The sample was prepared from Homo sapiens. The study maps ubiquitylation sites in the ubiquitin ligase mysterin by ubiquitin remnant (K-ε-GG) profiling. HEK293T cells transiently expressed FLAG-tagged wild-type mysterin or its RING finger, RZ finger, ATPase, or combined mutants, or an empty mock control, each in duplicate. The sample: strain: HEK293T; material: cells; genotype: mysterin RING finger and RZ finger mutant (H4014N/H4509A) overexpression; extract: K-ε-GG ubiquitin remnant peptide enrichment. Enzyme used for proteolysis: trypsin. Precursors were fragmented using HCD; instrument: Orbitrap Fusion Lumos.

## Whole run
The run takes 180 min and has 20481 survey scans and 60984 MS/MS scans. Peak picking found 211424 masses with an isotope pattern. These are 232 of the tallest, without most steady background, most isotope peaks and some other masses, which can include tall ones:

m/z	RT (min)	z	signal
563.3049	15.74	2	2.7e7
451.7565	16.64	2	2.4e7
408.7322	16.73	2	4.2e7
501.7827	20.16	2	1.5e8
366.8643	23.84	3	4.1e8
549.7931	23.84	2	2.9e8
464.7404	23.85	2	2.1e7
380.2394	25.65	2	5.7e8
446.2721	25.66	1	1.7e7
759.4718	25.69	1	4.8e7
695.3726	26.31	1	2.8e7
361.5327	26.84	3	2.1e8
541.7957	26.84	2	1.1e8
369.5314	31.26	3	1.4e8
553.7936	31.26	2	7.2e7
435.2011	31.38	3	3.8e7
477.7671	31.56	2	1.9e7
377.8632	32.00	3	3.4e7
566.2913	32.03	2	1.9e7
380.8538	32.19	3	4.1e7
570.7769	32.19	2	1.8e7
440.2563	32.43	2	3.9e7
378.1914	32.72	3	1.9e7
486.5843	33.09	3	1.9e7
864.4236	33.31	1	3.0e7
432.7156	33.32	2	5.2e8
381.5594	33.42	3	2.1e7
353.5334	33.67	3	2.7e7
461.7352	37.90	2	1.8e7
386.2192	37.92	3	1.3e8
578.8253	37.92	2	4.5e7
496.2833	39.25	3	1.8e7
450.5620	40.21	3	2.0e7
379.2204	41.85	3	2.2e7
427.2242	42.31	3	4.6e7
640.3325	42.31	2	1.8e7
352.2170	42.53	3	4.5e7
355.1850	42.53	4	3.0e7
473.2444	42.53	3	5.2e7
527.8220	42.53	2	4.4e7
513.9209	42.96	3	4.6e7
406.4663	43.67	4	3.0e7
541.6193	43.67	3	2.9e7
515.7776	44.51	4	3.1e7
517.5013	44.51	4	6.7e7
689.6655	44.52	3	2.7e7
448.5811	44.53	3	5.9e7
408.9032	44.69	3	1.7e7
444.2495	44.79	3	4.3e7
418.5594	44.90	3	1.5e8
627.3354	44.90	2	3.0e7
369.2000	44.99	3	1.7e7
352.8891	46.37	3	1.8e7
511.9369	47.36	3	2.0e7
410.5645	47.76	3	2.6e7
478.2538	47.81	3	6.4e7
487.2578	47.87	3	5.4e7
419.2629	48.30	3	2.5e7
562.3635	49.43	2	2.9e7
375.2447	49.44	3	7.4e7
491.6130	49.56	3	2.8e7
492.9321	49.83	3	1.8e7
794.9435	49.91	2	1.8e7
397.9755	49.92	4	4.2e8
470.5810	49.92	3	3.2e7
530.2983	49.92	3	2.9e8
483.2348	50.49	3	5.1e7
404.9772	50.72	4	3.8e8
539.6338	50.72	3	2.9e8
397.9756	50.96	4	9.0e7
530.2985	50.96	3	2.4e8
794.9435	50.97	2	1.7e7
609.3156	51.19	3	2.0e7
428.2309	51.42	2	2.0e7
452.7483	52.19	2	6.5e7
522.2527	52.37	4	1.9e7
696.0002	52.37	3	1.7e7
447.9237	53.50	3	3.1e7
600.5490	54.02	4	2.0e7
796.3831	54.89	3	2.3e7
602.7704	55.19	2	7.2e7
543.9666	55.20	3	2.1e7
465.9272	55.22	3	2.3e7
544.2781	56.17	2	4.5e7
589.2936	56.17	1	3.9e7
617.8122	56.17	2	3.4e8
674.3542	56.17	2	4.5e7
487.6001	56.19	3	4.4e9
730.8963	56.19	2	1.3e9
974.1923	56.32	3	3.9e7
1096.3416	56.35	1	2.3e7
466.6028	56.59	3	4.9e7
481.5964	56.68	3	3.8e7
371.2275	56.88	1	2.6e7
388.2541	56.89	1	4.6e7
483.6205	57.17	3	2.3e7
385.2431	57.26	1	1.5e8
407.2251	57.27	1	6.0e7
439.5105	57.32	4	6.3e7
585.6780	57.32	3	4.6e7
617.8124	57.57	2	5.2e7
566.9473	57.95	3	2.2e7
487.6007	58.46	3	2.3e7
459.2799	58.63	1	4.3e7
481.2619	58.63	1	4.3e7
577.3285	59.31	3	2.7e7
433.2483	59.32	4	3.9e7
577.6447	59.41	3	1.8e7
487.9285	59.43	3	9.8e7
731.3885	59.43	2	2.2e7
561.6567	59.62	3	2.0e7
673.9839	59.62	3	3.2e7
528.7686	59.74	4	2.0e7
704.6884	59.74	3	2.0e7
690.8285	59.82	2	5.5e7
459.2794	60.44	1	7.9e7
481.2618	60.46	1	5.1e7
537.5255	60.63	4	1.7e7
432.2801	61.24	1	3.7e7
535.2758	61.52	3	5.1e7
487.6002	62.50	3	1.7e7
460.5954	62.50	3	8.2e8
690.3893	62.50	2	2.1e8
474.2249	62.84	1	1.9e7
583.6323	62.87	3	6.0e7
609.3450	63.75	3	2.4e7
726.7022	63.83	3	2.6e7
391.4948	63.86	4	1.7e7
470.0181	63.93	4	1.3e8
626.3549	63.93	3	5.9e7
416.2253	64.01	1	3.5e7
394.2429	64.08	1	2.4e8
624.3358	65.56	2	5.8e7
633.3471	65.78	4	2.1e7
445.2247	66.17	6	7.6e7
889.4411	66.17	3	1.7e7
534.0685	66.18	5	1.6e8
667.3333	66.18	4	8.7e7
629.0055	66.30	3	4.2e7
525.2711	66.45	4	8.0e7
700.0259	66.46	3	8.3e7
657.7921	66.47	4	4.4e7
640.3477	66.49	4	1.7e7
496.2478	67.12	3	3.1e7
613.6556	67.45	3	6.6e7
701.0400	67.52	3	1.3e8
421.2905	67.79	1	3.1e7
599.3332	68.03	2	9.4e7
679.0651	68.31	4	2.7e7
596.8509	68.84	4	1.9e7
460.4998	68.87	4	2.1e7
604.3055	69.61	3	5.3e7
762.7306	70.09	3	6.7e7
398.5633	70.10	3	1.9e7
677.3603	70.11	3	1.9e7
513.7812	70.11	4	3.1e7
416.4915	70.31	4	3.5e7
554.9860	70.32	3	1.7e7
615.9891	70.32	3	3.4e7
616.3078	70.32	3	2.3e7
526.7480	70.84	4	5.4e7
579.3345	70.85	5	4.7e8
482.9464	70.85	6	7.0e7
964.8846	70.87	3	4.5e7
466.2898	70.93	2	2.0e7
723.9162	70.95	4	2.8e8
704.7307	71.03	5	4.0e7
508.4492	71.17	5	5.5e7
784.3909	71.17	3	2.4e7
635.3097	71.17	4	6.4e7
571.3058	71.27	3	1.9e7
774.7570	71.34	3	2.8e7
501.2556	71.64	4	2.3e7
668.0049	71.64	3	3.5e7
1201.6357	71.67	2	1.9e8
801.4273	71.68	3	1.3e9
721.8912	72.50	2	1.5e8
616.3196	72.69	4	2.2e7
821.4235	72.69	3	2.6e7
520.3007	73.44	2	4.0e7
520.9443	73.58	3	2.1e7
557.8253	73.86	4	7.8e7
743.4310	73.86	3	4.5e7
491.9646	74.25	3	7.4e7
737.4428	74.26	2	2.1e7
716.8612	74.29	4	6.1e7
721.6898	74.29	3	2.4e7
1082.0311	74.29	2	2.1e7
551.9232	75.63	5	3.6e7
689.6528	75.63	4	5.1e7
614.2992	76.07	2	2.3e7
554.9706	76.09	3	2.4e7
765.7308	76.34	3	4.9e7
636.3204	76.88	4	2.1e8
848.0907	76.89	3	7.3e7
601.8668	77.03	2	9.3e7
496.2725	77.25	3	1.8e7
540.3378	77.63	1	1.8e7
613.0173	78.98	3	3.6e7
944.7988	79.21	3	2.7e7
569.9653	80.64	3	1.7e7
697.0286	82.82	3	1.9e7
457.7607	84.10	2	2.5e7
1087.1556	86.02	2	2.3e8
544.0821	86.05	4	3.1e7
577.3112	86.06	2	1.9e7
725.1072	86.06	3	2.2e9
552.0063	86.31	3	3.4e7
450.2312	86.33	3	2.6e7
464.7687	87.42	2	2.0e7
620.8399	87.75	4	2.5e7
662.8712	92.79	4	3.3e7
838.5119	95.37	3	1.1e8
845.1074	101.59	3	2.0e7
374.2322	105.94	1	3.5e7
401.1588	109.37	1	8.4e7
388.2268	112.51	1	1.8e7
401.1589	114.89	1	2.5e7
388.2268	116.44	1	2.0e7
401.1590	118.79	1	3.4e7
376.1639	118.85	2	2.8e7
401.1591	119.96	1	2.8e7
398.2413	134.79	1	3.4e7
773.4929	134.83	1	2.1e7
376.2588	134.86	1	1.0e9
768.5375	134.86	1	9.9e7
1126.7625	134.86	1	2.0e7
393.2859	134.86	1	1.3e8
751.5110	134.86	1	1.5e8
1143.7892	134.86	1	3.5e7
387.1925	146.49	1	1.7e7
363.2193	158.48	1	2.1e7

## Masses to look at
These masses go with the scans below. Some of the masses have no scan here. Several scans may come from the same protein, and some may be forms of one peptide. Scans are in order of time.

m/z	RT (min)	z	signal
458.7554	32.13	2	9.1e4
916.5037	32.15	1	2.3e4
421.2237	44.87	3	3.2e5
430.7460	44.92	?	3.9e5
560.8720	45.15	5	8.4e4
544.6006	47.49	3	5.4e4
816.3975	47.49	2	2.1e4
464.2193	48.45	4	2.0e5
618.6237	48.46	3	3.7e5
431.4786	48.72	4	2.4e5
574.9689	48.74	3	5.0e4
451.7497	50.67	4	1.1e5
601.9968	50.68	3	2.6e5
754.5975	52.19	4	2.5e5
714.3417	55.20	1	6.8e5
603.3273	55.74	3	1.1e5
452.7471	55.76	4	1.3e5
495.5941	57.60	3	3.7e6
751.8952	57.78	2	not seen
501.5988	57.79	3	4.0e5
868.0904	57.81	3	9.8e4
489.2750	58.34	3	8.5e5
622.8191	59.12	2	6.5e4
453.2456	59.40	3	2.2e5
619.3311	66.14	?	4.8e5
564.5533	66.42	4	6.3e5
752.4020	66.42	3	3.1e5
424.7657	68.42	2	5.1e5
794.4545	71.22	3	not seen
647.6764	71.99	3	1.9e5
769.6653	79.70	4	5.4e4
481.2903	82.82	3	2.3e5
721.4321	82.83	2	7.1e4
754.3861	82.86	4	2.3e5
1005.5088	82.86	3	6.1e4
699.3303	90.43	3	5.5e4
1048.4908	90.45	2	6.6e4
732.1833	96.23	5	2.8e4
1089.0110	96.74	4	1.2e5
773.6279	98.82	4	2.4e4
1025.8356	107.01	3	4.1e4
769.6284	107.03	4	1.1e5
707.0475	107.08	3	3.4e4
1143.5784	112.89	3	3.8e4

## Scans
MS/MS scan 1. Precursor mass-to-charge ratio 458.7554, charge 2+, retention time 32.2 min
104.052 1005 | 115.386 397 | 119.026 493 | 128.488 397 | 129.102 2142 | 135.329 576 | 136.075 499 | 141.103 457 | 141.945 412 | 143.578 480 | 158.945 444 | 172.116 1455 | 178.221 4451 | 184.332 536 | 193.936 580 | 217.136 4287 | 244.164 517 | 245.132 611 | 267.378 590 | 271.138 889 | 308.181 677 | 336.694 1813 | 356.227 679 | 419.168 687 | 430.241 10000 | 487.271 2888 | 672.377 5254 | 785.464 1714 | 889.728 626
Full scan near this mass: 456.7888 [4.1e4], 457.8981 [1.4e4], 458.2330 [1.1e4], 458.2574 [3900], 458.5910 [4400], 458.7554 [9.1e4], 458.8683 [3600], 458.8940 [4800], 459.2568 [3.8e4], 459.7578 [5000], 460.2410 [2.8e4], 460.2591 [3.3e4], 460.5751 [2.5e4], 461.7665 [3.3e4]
Proposed sequence: MLK(gg)PTGR (probable, 90%)
Protein: Exosome complex exonuclease RRP44 (DIS3, Q9Y2L1)
Identified fragments: {"104.052": "imm M", "217.136": "a2", "245.132": "b2", "336.694": "y5^2+", "356.227": "int(LK(gg))", "430.241": "y4", "487.271": "b3", "672.377": "y5", "785.464": "y6"}

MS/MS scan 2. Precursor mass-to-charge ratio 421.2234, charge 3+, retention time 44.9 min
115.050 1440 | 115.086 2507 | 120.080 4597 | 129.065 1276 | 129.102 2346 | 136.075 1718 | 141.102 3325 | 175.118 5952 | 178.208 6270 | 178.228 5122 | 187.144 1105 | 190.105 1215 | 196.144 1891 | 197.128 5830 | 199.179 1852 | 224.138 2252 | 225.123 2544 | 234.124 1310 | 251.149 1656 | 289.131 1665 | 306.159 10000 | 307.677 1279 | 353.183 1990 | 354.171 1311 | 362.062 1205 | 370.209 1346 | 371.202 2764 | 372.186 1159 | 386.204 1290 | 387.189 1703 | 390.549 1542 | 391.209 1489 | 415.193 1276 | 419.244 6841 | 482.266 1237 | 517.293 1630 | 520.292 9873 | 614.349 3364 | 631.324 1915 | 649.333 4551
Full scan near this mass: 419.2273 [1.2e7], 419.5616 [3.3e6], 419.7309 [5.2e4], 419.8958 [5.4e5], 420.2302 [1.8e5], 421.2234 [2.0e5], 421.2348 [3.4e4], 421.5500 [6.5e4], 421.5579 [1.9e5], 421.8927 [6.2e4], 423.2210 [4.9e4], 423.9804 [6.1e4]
Proposed sequence: QLEK(gg)ETLMR (secure, 99%)
Protein: Lamin-B2 (LMNB2, Q03252)
Identified fragments: {"175.118": "y1", "224.138": "b2-H2O", "225.123": "b2-NH3", "289.131": "y2-NH3", "306.159": "y2", "353.183": "b3-H2O", "354.171": "b3-NH3", "372.186": "int(EK(gg))", "419.244": "y3", "520.292": "y4", "631.324": "y5-H2O", "649.333": "y5"}

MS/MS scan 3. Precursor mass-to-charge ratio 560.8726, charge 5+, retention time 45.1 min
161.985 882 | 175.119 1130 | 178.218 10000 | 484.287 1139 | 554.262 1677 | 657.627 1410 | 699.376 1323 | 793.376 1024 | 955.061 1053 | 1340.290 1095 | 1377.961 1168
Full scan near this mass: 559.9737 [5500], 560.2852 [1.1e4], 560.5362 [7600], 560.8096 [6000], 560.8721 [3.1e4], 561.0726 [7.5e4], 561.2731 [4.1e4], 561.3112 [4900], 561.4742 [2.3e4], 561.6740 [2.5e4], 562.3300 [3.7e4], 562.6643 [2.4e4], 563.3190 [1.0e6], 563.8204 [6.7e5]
Proposed sequence: IRDVTNNQEK(gg)HFYTFTNEHHR (uncertain, 60%) or another sequence or form (uncertain, 40%)
Protein: Exosome complex exonuclease RRP44 (DIS3, Q9Y2L1), if the peptide is right
Identified fragments: {"175.119": "y1", "484.287": "b4", "699.376": "b6", "793.376": "y6"}

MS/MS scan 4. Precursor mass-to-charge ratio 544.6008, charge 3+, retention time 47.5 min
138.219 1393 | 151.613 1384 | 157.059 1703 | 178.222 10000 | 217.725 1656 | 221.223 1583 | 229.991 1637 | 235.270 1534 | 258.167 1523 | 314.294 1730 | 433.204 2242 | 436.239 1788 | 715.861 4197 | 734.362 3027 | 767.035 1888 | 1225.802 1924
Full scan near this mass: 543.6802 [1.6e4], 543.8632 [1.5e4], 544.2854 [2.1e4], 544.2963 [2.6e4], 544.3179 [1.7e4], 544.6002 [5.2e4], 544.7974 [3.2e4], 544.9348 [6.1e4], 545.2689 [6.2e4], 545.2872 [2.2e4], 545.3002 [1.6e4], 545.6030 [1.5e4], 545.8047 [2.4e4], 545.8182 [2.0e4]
Proposed sequence: SNPDELK(gg)TTVEER (probable, 90%)
Protein: BRCA1-associated protein (BRAP, Q7Z569)
Identified fragments: {"433.204": "y3", "715.861": "y11^2+", "734.362": "y6"}

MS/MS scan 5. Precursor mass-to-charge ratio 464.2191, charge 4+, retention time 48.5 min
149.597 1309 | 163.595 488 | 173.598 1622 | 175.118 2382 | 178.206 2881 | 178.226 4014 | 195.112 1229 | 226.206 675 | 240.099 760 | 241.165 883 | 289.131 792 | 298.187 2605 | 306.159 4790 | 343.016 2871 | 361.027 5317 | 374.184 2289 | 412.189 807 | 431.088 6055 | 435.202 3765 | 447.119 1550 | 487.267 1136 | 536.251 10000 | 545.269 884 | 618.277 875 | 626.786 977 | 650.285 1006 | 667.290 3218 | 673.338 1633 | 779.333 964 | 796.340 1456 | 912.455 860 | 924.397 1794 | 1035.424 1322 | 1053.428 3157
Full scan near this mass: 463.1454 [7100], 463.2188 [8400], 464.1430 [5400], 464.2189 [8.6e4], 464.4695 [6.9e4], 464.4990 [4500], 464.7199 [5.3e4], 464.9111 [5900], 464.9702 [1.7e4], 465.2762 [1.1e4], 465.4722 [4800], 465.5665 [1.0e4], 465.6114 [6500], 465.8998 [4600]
Proposed sequence: K(gg)MLDAKEQEMTEMR (secure, 99%)
Protein: Lamin-B2 (LMNB2, Q03252)
Identified fragments: {"175.118": "y1", "289.131": "y2-NH3", "306.159": "y2", "374.184": "b2", "435.202": "y3", "487.267": "b3", "536.251": "y4", "618.277": "y10-NH3^2+", "626.786": "y10^2+", "667.290": "y5", "673.338": "b5", "796.340": "y6", "912.455": "b7-H2O", "924.397": "y7", "1035.424": "y8-H2O", "1053.428": "y8"}

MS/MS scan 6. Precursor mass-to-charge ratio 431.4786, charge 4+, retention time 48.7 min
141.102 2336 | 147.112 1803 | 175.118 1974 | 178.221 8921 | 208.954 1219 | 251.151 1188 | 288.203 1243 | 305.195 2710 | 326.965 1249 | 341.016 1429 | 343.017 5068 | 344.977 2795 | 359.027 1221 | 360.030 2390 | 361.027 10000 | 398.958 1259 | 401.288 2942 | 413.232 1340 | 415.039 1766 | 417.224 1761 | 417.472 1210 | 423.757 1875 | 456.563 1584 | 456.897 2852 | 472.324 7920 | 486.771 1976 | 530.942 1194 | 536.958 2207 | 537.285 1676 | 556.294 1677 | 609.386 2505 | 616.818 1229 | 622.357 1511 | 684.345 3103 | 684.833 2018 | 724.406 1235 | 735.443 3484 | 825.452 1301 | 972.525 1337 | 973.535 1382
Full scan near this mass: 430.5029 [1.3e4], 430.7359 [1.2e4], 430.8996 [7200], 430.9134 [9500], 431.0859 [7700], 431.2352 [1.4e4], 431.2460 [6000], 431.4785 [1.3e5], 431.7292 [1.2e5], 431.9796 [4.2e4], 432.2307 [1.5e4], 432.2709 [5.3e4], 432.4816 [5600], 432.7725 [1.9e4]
Proposed sequence: K(gg)IHEEFSEHALLR (secure, 99%)
Protein: Exosome complex exonuclease RRP44 (DIS3, Q9Y2L1)
Identified fragments: {"175.118": "y1", "288.203": "y2", "305.195": "y5^2+", "401.288": "y3", "413.232": "y7^2+", "456.563": "y11^3+", "472.324": "y4", "486.771": "y8^2+", "609.386": "y5", "684.345": "y11^2+", "825.452": "y7", "972.525": "y8", "973.535": "y8 M+1"}

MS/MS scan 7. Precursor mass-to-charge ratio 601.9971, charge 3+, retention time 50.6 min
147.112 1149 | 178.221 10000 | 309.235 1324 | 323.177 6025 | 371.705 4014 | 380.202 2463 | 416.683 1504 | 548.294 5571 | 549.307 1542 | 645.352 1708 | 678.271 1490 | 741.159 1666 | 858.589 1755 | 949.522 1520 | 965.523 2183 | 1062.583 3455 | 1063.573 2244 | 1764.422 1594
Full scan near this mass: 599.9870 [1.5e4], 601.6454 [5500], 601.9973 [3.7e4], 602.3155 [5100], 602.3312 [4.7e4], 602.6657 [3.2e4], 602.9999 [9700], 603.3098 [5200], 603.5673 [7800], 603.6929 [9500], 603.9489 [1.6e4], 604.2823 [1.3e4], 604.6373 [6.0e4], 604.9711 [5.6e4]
Proposed sequence: K(gg)HPAPPPSNYEILVK (probable, 90%)
Protein: Exosome complex exonuclease RRP44 (DIS3, Q9Y2L1)
Identified fragments: {"147.112": "y1", "323.177": "b5^2+", "371.705": "b6^2+", "380.202": "b2", "548.294": "b4", "645.352": "b5", "965.523": "y8", "1062.583": "y9"}

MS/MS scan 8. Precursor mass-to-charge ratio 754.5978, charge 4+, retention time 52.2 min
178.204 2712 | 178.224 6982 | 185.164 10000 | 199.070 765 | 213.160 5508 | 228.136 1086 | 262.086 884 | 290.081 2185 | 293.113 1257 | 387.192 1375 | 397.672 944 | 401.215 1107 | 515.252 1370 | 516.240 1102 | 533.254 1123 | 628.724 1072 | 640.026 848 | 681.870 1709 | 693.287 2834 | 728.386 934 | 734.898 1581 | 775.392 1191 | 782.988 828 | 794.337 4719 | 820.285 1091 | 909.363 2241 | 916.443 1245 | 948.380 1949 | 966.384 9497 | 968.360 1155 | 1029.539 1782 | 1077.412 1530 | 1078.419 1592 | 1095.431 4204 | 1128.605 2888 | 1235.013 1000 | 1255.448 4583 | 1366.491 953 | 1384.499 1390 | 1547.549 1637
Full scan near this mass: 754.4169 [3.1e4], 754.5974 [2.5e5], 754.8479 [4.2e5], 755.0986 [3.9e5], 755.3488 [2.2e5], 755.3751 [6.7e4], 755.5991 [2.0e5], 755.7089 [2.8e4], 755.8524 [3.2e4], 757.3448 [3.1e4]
Proposed sequence: LVASK(gg)TDGK(gg)IVQYEC(cam)EGDTC(cam)QEEK (outside chance, 35%) or another sequence or form (favoured, 65%)
Protein: BRCA1-associated protein (BRAP, Q7Z569), if the peptide is right
Identified fragments: {"185.164": "a2", "213.160": "b2", "228.136": "int(VQ)", "262.086": "int(TC(cam))", "290.081": "int(EC(cam))", "293.113": "int(YE)", "387.192": "y3-H2O", "397.672": "y6^2+", "401.215": "int(ASK(gg))", "515.252": "y4-H2O", "516.240": "int(K(gg)TDG)", "533.254": "y4", "693.287": "y5", "734.898": "b12^2+", "794.337": "y6", "909.363": "y7", "948.380": "y8-H2O", "966.384": "y8", "1077.412": "y9-H2O", "1078.419": "y9-H2O M+1", "1095.431": "y9", "1128.605": "b9", "1255.448": "y10", "1366.491": "y11-H2O", "1384.499": "y11", "1547.549": "y12"}

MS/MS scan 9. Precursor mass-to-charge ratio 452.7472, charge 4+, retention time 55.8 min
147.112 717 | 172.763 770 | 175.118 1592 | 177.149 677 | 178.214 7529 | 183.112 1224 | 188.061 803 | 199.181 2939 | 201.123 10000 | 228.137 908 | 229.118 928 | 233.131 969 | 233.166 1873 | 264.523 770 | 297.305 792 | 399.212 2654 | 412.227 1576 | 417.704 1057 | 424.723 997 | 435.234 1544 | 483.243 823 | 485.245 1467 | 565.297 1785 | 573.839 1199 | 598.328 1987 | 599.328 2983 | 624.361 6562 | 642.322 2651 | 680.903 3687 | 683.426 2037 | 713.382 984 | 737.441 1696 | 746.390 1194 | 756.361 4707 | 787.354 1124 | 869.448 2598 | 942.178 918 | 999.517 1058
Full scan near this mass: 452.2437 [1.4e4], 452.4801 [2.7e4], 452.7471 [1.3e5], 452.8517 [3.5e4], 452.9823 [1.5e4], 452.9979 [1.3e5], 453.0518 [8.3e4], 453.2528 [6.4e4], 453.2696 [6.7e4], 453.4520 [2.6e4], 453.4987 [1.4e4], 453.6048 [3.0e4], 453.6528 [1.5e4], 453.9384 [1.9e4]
Proposed sequence: DIK(gg)AGNILLNTEGHAK (probable, 90%)
Protein: Serine/threonine-protein kinase 3 (STK3, Q13188) (or a close relative)
Identified fragments: {"147.112": "y1", "201.123": "a2", "229.118": "b2", "412.227": "y4", "435.234": "y8^2+", "485.245": "int(K(gg)AGN)", "642.322": "y6", "756.361": "y7", "869.448": "y8"}

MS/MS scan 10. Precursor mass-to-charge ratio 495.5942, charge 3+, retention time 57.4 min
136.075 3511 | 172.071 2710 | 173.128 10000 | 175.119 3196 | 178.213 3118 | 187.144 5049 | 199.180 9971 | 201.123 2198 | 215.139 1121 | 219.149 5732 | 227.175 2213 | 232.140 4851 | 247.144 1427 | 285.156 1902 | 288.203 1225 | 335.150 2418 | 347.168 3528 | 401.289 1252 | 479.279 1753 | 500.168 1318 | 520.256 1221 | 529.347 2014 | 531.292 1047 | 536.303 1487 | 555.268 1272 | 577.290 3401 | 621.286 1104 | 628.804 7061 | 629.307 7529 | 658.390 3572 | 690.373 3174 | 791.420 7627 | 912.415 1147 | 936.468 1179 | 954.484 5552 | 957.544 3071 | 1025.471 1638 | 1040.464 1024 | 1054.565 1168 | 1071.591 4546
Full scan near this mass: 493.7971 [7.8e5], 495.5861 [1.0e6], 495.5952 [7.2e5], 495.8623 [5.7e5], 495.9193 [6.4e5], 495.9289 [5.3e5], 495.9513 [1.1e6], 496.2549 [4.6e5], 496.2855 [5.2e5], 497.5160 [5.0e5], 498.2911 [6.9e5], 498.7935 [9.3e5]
Proposed sequence: FVGNIYTLK(gg)C(cam)R (secure, 99%)
Protein: Protein Wiz (WIZ, O95785)
Identified fragments: {"136.075": "imm Y", "175.119": "y1", "219.149": "a2", "247.144": "b2", "285.156": "int(GNI)", "335.150": "y2", "531.292": "b5", "577.290": "y3", "690.373": "y4", "791.420": "y5", "936.468": "y6-H2O", "954.484": "y6"}

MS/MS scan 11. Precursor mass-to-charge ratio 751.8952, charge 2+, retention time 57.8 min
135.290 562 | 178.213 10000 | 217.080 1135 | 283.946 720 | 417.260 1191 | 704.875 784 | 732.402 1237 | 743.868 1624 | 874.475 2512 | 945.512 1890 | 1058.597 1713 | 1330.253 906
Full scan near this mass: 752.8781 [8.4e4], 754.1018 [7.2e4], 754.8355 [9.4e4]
Proposed sequence: SEVELAAALSDK(gg)R (secure, 99%)
Protein: Lamin-B2 (LMNB2, Q03252)
Identified fragments: {"217.080": "b2", "417.260": "y2", "732.402": "y5", "874.475": "y7", "945.512": "y8", "1058.597": "y9"}

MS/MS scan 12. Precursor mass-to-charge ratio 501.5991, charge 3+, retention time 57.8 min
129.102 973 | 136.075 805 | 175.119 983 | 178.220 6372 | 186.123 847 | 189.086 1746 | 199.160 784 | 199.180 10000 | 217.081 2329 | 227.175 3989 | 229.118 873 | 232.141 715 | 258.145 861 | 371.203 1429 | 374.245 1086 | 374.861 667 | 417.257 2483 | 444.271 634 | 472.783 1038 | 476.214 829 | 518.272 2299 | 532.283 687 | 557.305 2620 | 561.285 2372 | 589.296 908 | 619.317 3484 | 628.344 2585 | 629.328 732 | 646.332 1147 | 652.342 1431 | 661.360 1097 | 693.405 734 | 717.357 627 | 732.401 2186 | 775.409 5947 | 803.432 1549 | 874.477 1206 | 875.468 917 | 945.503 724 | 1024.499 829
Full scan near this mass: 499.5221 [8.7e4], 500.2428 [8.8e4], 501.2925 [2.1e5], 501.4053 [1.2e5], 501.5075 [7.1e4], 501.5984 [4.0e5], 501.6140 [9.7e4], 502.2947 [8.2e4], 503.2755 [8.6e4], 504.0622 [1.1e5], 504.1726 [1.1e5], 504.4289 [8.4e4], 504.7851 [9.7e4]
Same neutral mass as scan 11, in a different charge state and at about the same time. Shared peaks include scan 11's b2, y2, y5, y7 and y8.
Proposed sequence: SEVELAAALSDK(gg)R (secure, 99%)
Protein: Lamin-B2 (LMNB2, Q03252)
Identified fragments: {"175.119": "y1", "189.086": "a2", "217.081": "b2", "417.257": "y2", "532.283": "y3", "619.317": "y4", "732.401": "y5", "803.432": "y6", "874.477": "y7", "945.503": "y8"}

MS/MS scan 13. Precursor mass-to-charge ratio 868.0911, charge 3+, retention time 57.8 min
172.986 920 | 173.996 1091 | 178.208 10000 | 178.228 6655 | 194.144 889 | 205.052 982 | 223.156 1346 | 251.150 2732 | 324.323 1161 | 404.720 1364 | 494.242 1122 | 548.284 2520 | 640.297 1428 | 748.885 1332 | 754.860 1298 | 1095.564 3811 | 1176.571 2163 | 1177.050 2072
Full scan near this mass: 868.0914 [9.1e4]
Proposed sequence: HLNEIDLFHC(cam)IDPNDSKHK(gg)R (outside chance, 30%) or HLNEIDLFHC(cam)IDPNDSK(gg)HKR (outside chance, 30%) or another sequence or form (uncertain, 40%)
The fragments leave the site open.
Protein: Prostaglandin E synthase 3 (PTGES3, Q15185), if the peptide is right
Identified fragments (first sequence): {"223.156": "a2", "251.150": "b2", "548.284": "y8^2+", "640.297": "b10^2+", "1095.564": "y8"}

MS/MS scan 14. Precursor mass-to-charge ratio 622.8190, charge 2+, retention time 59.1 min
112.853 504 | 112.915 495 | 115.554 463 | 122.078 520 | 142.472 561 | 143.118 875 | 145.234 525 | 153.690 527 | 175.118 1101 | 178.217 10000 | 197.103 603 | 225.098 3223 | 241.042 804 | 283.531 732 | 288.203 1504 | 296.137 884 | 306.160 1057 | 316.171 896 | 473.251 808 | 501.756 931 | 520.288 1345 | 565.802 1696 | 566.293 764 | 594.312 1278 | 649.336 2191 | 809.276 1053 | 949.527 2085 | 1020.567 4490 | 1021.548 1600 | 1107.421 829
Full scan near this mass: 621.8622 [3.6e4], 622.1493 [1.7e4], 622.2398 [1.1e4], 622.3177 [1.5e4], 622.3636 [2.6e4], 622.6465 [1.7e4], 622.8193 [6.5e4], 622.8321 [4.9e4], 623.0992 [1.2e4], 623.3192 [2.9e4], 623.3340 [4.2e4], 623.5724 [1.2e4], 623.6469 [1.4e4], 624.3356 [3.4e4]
Compared with scan 2, this peptide measures about 17.02 Da lighter. Shared peaks include scan 2's y1, y2, y4 and y5.
Proposed sequence: (pyro)-QLEK(gg)ETLMR (secure, 99%)
Protein: Lamin-B2 (LMNB2, Q03252)
Identified fragments: {"175.118": "y1", "306.160": "y2", "316.171": "y5-H2O^2+", "501.756": "y7-H2O^2+", "520.288": "y4", "649.336": "y5"}

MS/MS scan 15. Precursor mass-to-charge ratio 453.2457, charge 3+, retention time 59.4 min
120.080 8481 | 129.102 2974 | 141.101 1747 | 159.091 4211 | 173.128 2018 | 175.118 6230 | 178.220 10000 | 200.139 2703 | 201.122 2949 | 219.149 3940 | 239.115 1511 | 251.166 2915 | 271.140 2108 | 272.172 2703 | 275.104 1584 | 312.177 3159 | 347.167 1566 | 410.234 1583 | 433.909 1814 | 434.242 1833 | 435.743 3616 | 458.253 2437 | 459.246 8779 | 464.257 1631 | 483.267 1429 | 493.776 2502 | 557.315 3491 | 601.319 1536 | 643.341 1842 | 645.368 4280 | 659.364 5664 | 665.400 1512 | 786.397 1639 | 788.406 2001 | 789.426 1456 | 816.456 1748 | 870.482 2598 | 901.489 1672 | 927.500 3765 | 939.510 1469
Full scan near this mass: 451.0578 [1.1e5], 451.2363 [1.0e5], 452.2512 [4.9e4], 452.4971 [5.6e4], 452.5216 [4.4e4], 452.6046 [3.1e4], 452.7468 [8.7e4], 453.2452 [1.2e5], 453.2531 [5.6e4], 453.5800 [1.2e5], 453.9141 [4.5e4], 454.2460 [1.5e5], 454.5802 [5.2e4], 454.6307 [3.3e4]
Proposed sequence: VK(gg)DLESLFHR (secure, 99%)
Protein: Lamin-B2 (LMNB2, Q03252)
Identified fragments: {"120.080": "imm F", "175.118": "y1", "312.177": "y2", "459.246": "y3", "659.364": "y5", "786.397": "b6", "788.406": "y6", "901.489": "y7"}

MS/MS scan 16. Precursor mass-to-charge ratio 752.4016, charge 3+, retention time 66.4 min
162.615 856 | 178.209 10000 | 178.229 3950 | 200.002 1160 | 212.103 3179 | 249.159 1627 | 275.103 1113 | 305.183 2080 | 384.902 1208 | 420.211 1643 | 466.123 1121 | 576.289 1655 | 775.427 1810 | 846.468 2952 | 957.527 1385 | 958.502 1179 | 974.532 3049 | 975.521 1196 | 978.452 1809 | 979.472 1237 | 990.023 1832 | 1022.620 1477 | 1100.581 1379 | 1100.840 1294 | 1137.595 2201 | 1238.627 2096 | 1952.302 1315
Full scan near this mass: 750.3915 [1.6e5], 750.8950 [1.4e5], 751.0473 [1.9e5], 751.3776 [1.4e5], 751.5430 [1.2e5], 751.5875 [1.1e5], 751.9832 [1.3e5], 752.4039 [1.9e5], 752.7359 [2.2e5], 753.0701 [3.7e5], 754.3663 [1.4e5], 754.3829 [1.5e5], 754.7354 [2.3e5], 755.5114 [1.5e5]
Proposed sequence: LYKLELEQTYQAK(gg)LDSAK (probable, 90%)
Protein: Lamin-B2 (LMNB2, Q03252)
Identified fragments: {"249.159": "a2", "305.183": "y3", "420.211": "y4", "775.427": "y6", "846.468": "y7", "974.532": "y8", "990.023": "y16^2+", "1100.581": "b9-H2O", "1137.595": "y9", "1238.627": "y10"}

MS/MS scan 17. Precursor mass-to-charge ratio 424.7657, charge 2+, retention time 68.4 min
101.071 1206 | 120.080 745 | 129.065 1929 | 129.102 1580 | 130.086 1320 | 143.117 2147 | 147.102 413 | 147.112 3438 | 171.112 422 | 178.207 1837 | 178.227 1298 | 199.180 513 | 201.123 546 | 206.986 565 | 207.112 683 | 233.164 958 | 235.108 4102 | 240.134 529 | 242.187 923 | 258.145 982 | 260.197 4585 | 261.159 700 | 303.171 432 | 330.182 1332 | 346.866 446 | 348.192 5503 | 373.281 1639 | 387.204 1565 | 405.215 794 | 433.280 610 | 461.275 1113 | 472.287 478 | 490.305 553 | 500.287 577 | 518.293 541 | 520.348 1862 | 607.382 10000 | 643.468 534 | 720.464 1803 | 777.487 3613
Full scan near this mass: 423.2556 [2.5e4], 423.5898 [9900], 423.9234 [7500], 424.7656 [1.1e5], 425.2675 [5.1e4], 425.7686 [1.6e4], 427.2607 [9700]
Proposed sequence: AGISFIIK (secure, 99%)
Protein: General transcription factor II-I (GTF2I, P78347)
Identified fragments: {"101.071": "a2", "120.080": "imm F", "129.065": "b2", "129.102": "y1-H2O", "130.086": "y1-NH3", "143.117": "int(GI-CO)", "147.112": "y1", "171.112": "int(GI)", "201.123": "int(IS)", "207.112": "int(SF-CO)", "233.164": "int(FI-CO)", "235.108": "int(SF)", "240.134": "int(GIS-H2O)", "242.187": "y2-H2O", "258.145": "int(GIS)", "260.197": "y2", "261.159": "int(FI)", "330.182": "int(ISF-H2O)", "348.192": "int(ISF)", "373.281": "y3", "405.215": "int(GISF)", "461.275": "int(ISFI)", "520.348": "y4", "607.382": "y5", "720.464": "y6", "777.487": "y7"}

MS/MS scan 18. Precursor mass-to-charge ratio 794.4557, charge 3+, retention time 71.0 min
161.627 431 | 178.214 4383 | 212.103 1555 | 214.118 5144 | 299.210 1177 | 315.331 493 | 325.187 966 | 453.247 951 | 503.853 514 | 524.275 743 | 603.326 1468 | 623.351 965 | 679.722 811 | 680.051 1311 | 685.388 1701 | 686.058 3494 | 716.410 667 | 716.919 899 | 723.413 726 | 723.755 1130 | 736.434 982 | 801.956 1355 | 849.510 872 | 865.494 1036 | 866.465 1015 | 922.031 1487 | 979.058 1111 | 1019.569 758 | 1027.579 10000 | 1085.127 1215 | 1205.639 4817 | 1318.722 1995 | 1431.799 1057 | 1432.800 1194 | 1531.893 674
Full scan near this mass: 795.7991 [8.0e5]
Proposed sequence: no reliable match

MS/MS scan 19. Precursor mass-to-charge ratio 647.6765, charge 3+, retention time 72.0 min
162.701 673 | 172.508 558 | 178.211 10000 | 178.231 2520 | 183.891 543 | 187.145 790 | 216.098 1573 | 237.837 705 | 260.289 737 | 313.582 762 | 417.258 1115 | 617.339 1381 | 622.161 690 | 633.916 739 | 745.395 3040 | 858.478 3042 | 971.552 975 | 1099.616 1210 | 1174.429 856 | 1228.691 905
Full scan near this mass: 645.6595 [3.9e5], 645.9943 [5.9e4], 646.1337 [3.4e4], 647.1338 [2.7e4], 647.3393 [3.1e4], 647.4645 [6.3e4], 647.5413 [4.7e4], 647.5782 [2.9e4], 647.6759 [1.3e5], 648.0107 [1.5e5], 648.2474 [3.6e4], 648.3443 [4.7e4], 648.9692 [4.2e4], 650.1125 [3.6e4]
Proposed sequence: (ac)-ASQSQGIQQLLQAEK(gg)R (probable, 90%)
Protein: V-type proton ATPase subunit G 1 (ATP6V1G1, O75348) (or a close relative)
Identified fragments: {"417.258": "y2", "617.339": "y4", "745.395": "y5", "858.478": "y6", "971.552": "y7", "1099.616": "y8"}

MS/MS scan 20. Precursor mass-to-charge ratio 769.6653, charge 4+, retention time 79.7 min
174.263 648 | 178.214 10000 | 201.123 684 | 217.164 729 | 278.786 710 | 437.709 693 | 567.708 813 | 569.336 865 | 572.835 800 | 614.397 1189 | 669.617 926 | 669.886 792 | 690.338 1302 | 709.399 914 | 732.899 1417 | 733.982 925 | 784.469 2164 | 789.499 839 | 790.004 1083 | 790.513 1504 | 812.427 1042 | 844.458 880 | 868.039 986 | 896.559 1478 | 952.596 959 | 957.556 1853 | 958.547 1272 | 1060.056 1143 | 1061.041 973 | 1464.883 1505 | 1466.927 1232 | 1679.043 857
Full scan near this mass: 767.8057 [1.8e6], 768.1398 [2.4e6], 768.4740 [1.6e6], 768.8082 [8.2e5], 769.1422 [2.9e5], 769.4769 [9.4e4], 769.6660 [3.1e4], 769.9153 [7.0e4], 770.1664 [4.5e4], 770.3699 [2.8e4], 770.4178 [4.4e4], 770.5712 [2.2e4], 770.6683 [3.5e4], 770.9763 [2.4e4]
Proposed sequence: LSPGHAAPLLPGGWVTGPPDK(gg)EPLGSAIAR (uncertain, 60%) or another sequence or form (uncertain, 40%)
Protein: Proline-rich transmembrane protein 4 (PRRT4, C9JH25), if the peptide is right
Identified fragments: {"201.123": "b2", "732.899": "y13^2+", "784.469": "y8", "844.458": "b9", "957.556": "b10", "1060.056": "y20^2+"}

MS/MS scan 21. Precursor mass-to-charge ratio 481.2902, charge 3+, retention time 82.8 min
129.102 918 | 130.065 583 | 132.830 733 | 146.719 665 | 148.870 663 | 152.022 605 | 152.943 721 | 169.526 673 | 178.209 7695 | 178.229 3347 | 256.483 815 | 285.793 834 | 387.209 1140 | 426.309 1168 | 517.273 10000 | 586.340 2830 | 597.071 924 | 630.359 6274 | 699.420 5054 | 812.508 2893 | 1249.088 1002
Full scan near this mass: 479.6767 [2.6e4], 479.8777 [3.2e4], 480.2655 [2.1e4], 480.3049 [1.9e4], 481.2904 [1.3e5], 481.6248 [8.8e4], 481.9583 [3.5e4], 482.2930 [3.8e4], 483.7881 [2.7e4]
Proposed sequence: KAILC(cam)LLLGGVER (probable, 90%)
Protein: DNA replication licensing factor MCM3 (MCM3, P25205)
Identified fragments: {"387.209": "int(ILC(cam))", "426.309": "b4", "517.273": "y5", "586.340": "b5", "630.359": "y6", "699.420": "b6", "812.508": "b7"}

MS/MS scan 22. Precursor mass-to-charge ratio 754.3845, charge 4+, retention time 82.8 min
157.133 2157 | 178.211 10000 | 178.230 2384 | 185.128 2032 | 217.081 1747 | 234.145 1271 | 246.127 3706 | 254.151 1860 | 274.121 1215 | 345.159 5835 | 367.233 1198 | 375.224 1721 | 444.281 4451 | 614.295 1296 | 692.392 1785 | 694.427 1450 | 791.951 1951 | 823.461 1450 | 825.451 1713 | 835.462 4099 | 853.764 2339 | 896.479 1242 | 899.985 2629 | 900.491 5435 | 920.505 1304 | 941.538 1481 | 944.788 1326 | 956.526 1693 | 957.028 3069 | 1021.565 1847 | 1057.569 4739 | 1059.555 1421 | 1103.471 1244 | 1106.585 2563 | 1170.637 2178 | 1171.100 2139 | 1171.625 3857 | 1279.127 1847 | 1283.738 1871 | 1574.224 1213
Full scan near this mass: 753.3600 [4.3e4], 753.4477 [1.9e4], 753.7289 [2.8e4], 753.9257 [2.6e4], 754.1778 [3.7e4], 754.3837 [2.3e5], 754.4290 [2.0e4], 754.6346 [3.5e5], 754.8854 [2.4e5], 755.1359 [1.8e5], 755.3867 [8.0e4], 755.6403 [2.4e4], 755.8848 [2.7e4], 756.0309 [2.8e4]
Proposed sequence: LAC(cam)LSEEGNEIESGK(gg)IIFSEHLPLSK (secure, 99%)
Protein: Exosome complex exonuclease RRP44 (DIS3, Q9Y2L1)
Identified fragments: {"157.133": "a2", "185.128": "b2", "217.081": "int(SE)", "234.145": "y2", "246.127": "int(C(cam)L-CO)", "274.121": "int(C(cam)L)", "345.159": "b3", "444.281": "y4", "694.427": "y6", "791.951": "y13^2+", "823.461": "y7", "835.462": "y14^2+", "899.985": "y15^2+", "900.491": "y15^2+ M+1", "956.526": "y16^2+", "957.028": "y16^2+ M+1", "1057.569": "y9", "1103.471": "b10", "1106.585": "y19^2+", "1170.637": "y10", "1171.100": "y20^2+", "1279.127": "y22^2+", "1283.738": "y11"}

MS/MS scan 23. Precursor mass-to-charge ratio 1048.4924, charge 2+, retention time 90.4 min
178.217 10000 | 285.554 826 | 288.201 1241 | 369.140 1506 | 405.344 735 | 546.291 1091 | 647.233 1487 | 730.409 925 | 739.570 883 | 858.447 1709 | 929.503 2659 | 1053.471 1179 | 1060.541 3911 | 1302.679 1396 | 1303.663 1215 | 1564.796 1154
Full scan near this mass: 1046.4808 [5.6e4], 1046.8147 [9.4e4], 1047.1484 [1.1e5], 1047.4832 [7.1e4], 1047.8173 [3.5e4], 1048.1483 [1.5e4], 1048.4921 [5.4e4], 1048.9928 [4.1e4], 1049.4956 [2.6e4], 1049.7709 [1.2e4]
Proposed sequence: (pyro)-QQEYDFK(gg)MAQALEELR (secure, 99%)
Protein: Lamin-B2 (LMNB2, Q03252)
Identified fragments: {"288.201": "y2", "369.140": "b3", "546.291": "y4", "647.233": "b5", "730.409": "y6", "929.503": "y8", "1060.541": "y9", "1302.679": "y10", "1564.796": "y12"}

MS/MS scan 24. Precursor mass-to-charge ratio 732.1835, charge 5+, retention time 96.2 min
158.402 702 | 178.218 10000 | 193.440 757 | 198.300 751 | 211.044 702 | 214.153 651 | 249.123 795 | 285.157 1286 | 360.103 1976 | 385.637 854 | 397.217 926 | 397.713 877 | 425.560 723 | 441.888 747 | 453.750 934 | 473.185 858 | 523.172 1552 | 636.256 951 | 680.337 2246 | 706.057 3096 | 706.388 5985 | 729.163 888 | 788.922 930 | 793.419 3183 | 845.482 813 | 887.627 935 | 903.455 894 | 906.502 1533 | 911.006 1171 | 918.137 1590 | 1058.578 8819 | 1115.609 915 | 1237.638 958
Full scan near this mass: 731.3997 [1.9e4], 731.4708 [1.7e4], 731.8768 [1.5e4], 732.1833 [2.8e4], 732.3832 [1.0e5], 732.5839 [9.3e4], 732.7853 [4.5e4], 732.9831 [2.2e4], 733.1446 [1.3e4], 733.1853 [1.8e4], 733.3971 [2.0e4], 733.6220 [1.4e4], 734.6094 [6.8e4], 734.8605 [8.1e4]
Proposed sequence: DKPNPQLIYDDEIPSLK(gg)IEDTVFHVFDKVK (uncertain, 45%) or DKPNPQLIYDDEIPSLKIEDTVFHVFDK(gg)VK (outside chance, 15%) or another sequence or form (uncertain, 40%)
The fragments leave the site open.
Protein: Exosome complex exonuclease RRP44 (DIS3, Q9Y2L1), if the peptide is right
Identified fragments (first sequence): {"360.103": "int(DDE)", "397.217": "b7^2+", "453.750": "b8^2+", "473.185": "int(DDEI)", "680.337": "b6", "706.057": "y17^3+", "706.388": "y17^3+ M+1", "788.922": "y13^2+", "793.419": "b7", "906.502": "b8", "1058.578": "y17^2+"}

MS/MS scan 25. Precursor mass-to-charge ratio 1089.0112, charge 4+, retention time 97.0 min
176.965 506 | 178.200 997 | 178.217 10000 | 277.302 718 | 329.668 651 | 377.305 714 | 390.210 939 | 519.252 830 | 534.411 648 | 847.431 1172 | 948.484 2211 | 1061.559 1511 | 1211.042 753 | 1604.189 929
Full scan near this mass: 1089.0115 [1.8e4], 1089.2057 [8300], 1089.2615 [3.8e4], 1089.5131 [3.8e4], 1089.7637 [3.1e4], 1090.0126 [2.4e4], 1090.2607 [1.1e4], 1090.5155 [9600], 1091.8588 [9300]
Proposed sequence: IVQYEC(cam)EGDTC(cam)QEEK(gg)IDALQLEYSYLLTSQLESQR (uncertain, 60%) or another sequence or form (uncertain, 40%)
Protein: BRCA1-associated protein (BRAP, Q7Z569), if the peptide is right
Identified fragments: {"390.210": "y3", "519.252": "y4", "847.431": "y7", "948.484": "y8", "1061.559": "y9"}

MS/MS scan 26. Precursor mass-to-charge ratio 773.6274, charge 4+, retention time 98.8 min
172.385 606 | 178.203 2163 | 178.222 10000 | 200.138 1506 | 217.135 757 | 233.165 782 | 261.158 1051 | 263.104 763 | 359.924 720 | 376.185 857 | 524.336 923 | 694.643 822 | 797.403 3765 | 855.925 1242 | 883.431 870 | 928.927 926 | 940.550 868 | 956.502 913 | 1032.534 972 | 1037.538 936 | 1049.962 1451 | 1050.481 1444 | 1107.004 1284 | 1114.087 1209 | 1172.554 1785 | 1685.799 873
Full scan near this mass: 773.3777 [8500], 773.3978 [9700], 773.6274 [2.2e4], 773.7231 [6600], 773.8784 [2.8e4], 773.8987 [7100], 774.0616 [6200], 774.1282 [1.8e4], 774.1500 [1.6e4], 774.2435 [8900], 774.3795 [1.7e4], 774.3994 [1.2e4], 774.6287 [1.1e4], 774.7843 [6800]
Proposed sequence: FDLLFIMLDQM(ox)DPEQDREISDHVLR (uncertain, 50%) or FDLLFIM(ox)LDQMDPEQDREISDHVLR (outside chance, 5%) or another sequence or form (uncertain, 45%)
The fragments leave the site open.
Protein: DNA replication licensing factor MCM3 (MCM3, P25205), if the peptide is right
Identified fragments (first sequence): {"263.104": "b2", "376.185": "b3", "524.336": "y4", "797.403": "y13^2+", "1049.962": "y17^2+"}

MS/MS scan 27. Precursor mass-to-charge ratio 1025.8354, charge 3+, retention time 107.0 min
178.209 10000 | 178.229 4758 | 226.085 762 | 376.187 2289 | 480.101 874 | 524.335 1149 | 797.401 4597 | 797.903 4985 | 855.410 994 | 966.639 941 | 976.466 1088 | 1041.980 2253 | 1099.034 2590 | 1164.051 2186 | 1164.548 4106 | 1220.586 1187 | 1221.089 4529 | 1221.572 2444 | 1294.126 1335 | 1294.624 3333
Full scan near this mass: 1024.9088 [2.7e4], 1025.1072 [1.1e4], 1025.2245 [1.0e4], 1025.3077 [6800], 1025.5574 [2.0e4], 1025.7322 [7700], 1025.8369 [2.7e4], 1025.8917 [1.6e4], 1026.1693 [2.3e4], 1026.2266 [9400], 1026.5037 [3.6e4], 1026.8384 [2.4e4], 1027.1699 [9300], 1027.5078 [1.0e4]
Proposed sequence: FDLLFIMLDQMDPEQDREISDHVLR (probable, 90%)
Protein: DNA replication licensing factor MCM3 (MCM3, P25205)
Identified fragments: {"376.187": "b3", "524.335": "y4", "797.401": "y13^2+", "797.903": "y13^2+ M+1", "1041.980": "y17^2+", "1164.051": "y19^2+", "1164.548": "y19^2+ M+1", "1220.586": "y20^2+", "1294.126": "y21^2+", "1294.624": "y21^2+ M+1"}

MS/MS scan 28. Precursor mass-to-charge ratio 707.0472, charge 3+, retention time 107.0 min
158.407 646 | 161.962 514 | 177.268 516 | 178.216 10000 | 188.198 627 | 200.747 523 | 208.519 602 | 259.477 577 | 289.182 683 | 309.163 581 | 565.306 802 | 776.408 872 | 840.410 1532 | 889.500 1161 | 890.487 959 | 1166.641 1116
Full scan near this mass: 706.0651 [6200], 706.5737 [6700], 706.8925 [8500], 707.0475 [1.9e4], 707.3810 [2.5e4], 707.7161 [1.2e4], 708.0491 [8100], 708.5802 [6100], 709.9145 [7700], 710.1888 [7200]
Proposed sequence: KYLLDGISYLLQM(ox)LNYR (probable, 90%)
Protein: RAB7A-interacting MON1-CCZ1 complex subunit 1 (RIMOC1, A6NDU8)
Identified fragments: {"565.306": "y4", "776.408": "y6-CH4SO", "840.410": "y6", "890.487": "b8", "1166.641": "b10"}

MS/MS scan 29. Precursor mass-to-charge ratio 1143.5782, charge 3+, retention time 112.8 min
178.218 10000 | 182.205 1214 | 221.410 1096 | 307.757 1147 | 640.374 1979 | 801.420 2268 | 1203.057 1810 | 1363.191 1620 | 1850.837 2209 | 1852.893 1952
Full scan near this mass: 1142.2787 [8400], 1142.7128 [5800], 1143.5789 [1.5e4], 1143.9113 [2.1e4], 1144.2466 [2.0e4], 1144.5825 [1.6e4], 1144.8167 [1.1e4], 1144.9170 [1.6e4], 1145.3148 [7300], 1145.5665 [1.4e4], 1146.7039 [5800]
Proposed sequence: QAVK(gg)VPFALFESFPEDFYVEGLPEGVPFR (uncertain, 60%) or another sequence or form (uncertain, 40%)
Protein: General transcription factor II-I (GTF2I, P78347), if the peptide is right
Identified fragments: {"640.374": "b5", "801.420": "y7", "1363.191": "b23^2+"}

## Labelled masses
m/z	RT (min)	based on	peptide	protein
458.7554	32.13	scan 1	MLK(gg)PTGR	DIS3
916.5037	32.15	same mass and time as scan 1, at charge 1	MLK(gg)PTGR	DIS3
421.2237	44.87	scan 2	QLEK(gg)ETLMR	LMNB2
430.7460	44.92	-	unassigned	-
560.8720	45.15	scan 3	IRDVTNNQEK(gg)HFYTFTNEHHR (uncertain)	DIS3, if the peptide is right
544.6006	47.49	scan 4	SNPDELK(gg)TTVEER	BRAP
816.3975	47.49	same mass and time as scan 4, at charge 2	SNPDELK(gg)TTVEER	BRAP
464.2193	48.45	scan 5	K(gg)MLDAKEQEMTEMR	LMNB2
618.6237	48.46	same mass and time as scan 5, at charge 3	K(gg)MLDAKEQEMTEMR	LMNB2
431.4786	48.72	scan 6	K(gg)IHEEFSEHALLR	DIS3
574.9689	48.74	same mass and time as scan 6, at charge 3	K(gg)IHEEFSEHALLR	DIS3
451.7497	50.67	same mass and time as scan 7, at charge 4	K(gg)HPAPPPSNYEILVK	DIS3
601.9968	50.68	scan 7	K(gg)HPAPPPSNYEILVK	DIS3
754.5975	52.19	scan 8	LVASK(gg)TDGK(gg)IVQYEC(cam)EGDTC(cam)QEEK (only a guess)	BRAP, if the peptide is right
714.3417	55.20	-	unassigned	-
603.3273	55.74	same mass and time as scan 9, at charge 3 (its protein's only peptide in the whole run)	DIK(gg)AGNILLNTEGHAK	STK3 (or a close relative) (rests on one peptide)
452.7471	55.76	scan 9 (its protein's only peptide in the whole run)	DIK(gg)AGNILLNTEGHAK	STK3 (or a close relative) (rests on one peptide)
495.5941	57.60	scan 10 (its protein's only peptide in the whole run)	FVGNIYTLK(gg)C(cam)R	WIZ (rests on one peptide)
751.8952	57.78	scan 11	SEVELAAALSDK(gg)R	LMNB2
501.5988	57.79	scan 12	SEVELAAALSDK(gg)R	LMNB2
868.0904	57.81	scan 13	HLNEIDLFHC(cam)IDPNDSKHK(gg)R (only a guess)	PTGES3, if the peptide is right
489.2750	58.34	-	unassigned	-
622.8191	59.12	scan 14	(pyro)-QLEK(gg)ETLMR	LMNB2
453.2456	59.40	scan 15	VK(gg)DLESLFHR	LMNB2
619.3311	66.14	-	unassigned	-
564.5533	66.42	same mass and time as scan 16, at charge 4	LYKLELEQTYQAK(gg)LDSAK	LMNB2
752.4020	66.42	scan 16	LYKLELEQTYQAK(gg)LDSAK	LMNB2
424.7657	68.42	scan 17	AGISFIIK	GTF2I
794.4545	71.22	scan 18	unassigned	-
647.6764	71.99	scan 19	(ac)-ASQSQGIQQLLQAEK(gg)R	ATP6V1G1 (or a close relative)
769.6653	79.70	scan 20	LSPGHAAPLLPGGWVTGPPDK(gg)EPLGSAIAR (uncertain)	PRRT4, if the peptide is right
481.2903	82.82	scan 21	KAILC(cam)LLLGGVER	MCM3
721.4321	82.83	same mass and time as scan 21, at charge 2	KAILC(cam)LLLGGVER	MCM3
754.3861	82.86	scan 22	LAC(cam)LSEEGNEIESGK(gg)IIFSEHLPLSK	DIS3
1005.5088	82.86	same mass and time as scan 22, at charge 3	LAC(cam)LSEEGNEIESGK(gg)IIFSEHLPLSK	DIS3
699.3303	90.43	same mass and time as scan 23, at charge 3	(pyro)-QQEYDFK(gg)MAQALEELR	LMNB2
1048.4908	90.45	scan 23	(pyro)-QQEYDFK(gg)MAQALEELR	LMNB2
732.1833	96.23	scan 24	DKPNPQLIYDDEIPSLK(gg)IEDTVFHVFDKVK (only a guess)	DIS3, if the peptide is right
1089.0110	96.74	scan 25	IVQYEC(cam)EGDTC(cam)QEEK(gg)IDALQLEYSYLLTSQLESQR (uncertain)	BRAP, if the peptide is right
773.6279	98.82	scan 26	FDLLFIMLDQM(ox)DPEQDREISDHVLR (uncertain)	MCM3, if the peptide is right
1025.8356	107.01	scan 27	FDLLFIMLDQMDPEQDREISDHVLR	MCM3
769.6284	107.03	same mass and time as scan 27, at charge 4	FDLLFIMLDQMDPEQDREISDHVLR	MCM3
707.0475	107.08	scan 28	KYLLDGISYLLQM(ox)LNYR	RIMOC1
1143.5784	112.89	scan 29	QAVK(gg)VPFALFESFPEDFYVEGLPEGVPFR (uncertain)	GTF2I, if the peptide is right

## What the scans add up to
- Scans 1, 6, 7 and 22: 4 peptides of Exosome complex exonuclease RRP44 (DIS3, Q9Y2L1). These scans cover residues 211-236, 338-344 and 677-704 of its 958 residues. Scans 3 and 24 may belong here too.
- Scans 2, 5, 11, 12, 14, 15, 16 and 23: 6 peptides of Lamin-B2 (LMNB2, Q03252). These scans cover residues 149-171, 197-205, 249-264, 273-290 and 351-364 of its 620 residues.
- Scans 21 and 27: 2 peptides of DNA replication licensing factor MCM3 (MCM3, P25205). These scans cover residues 315-327 and 479-503 of its 808 residues. Scan 26 may belong here too.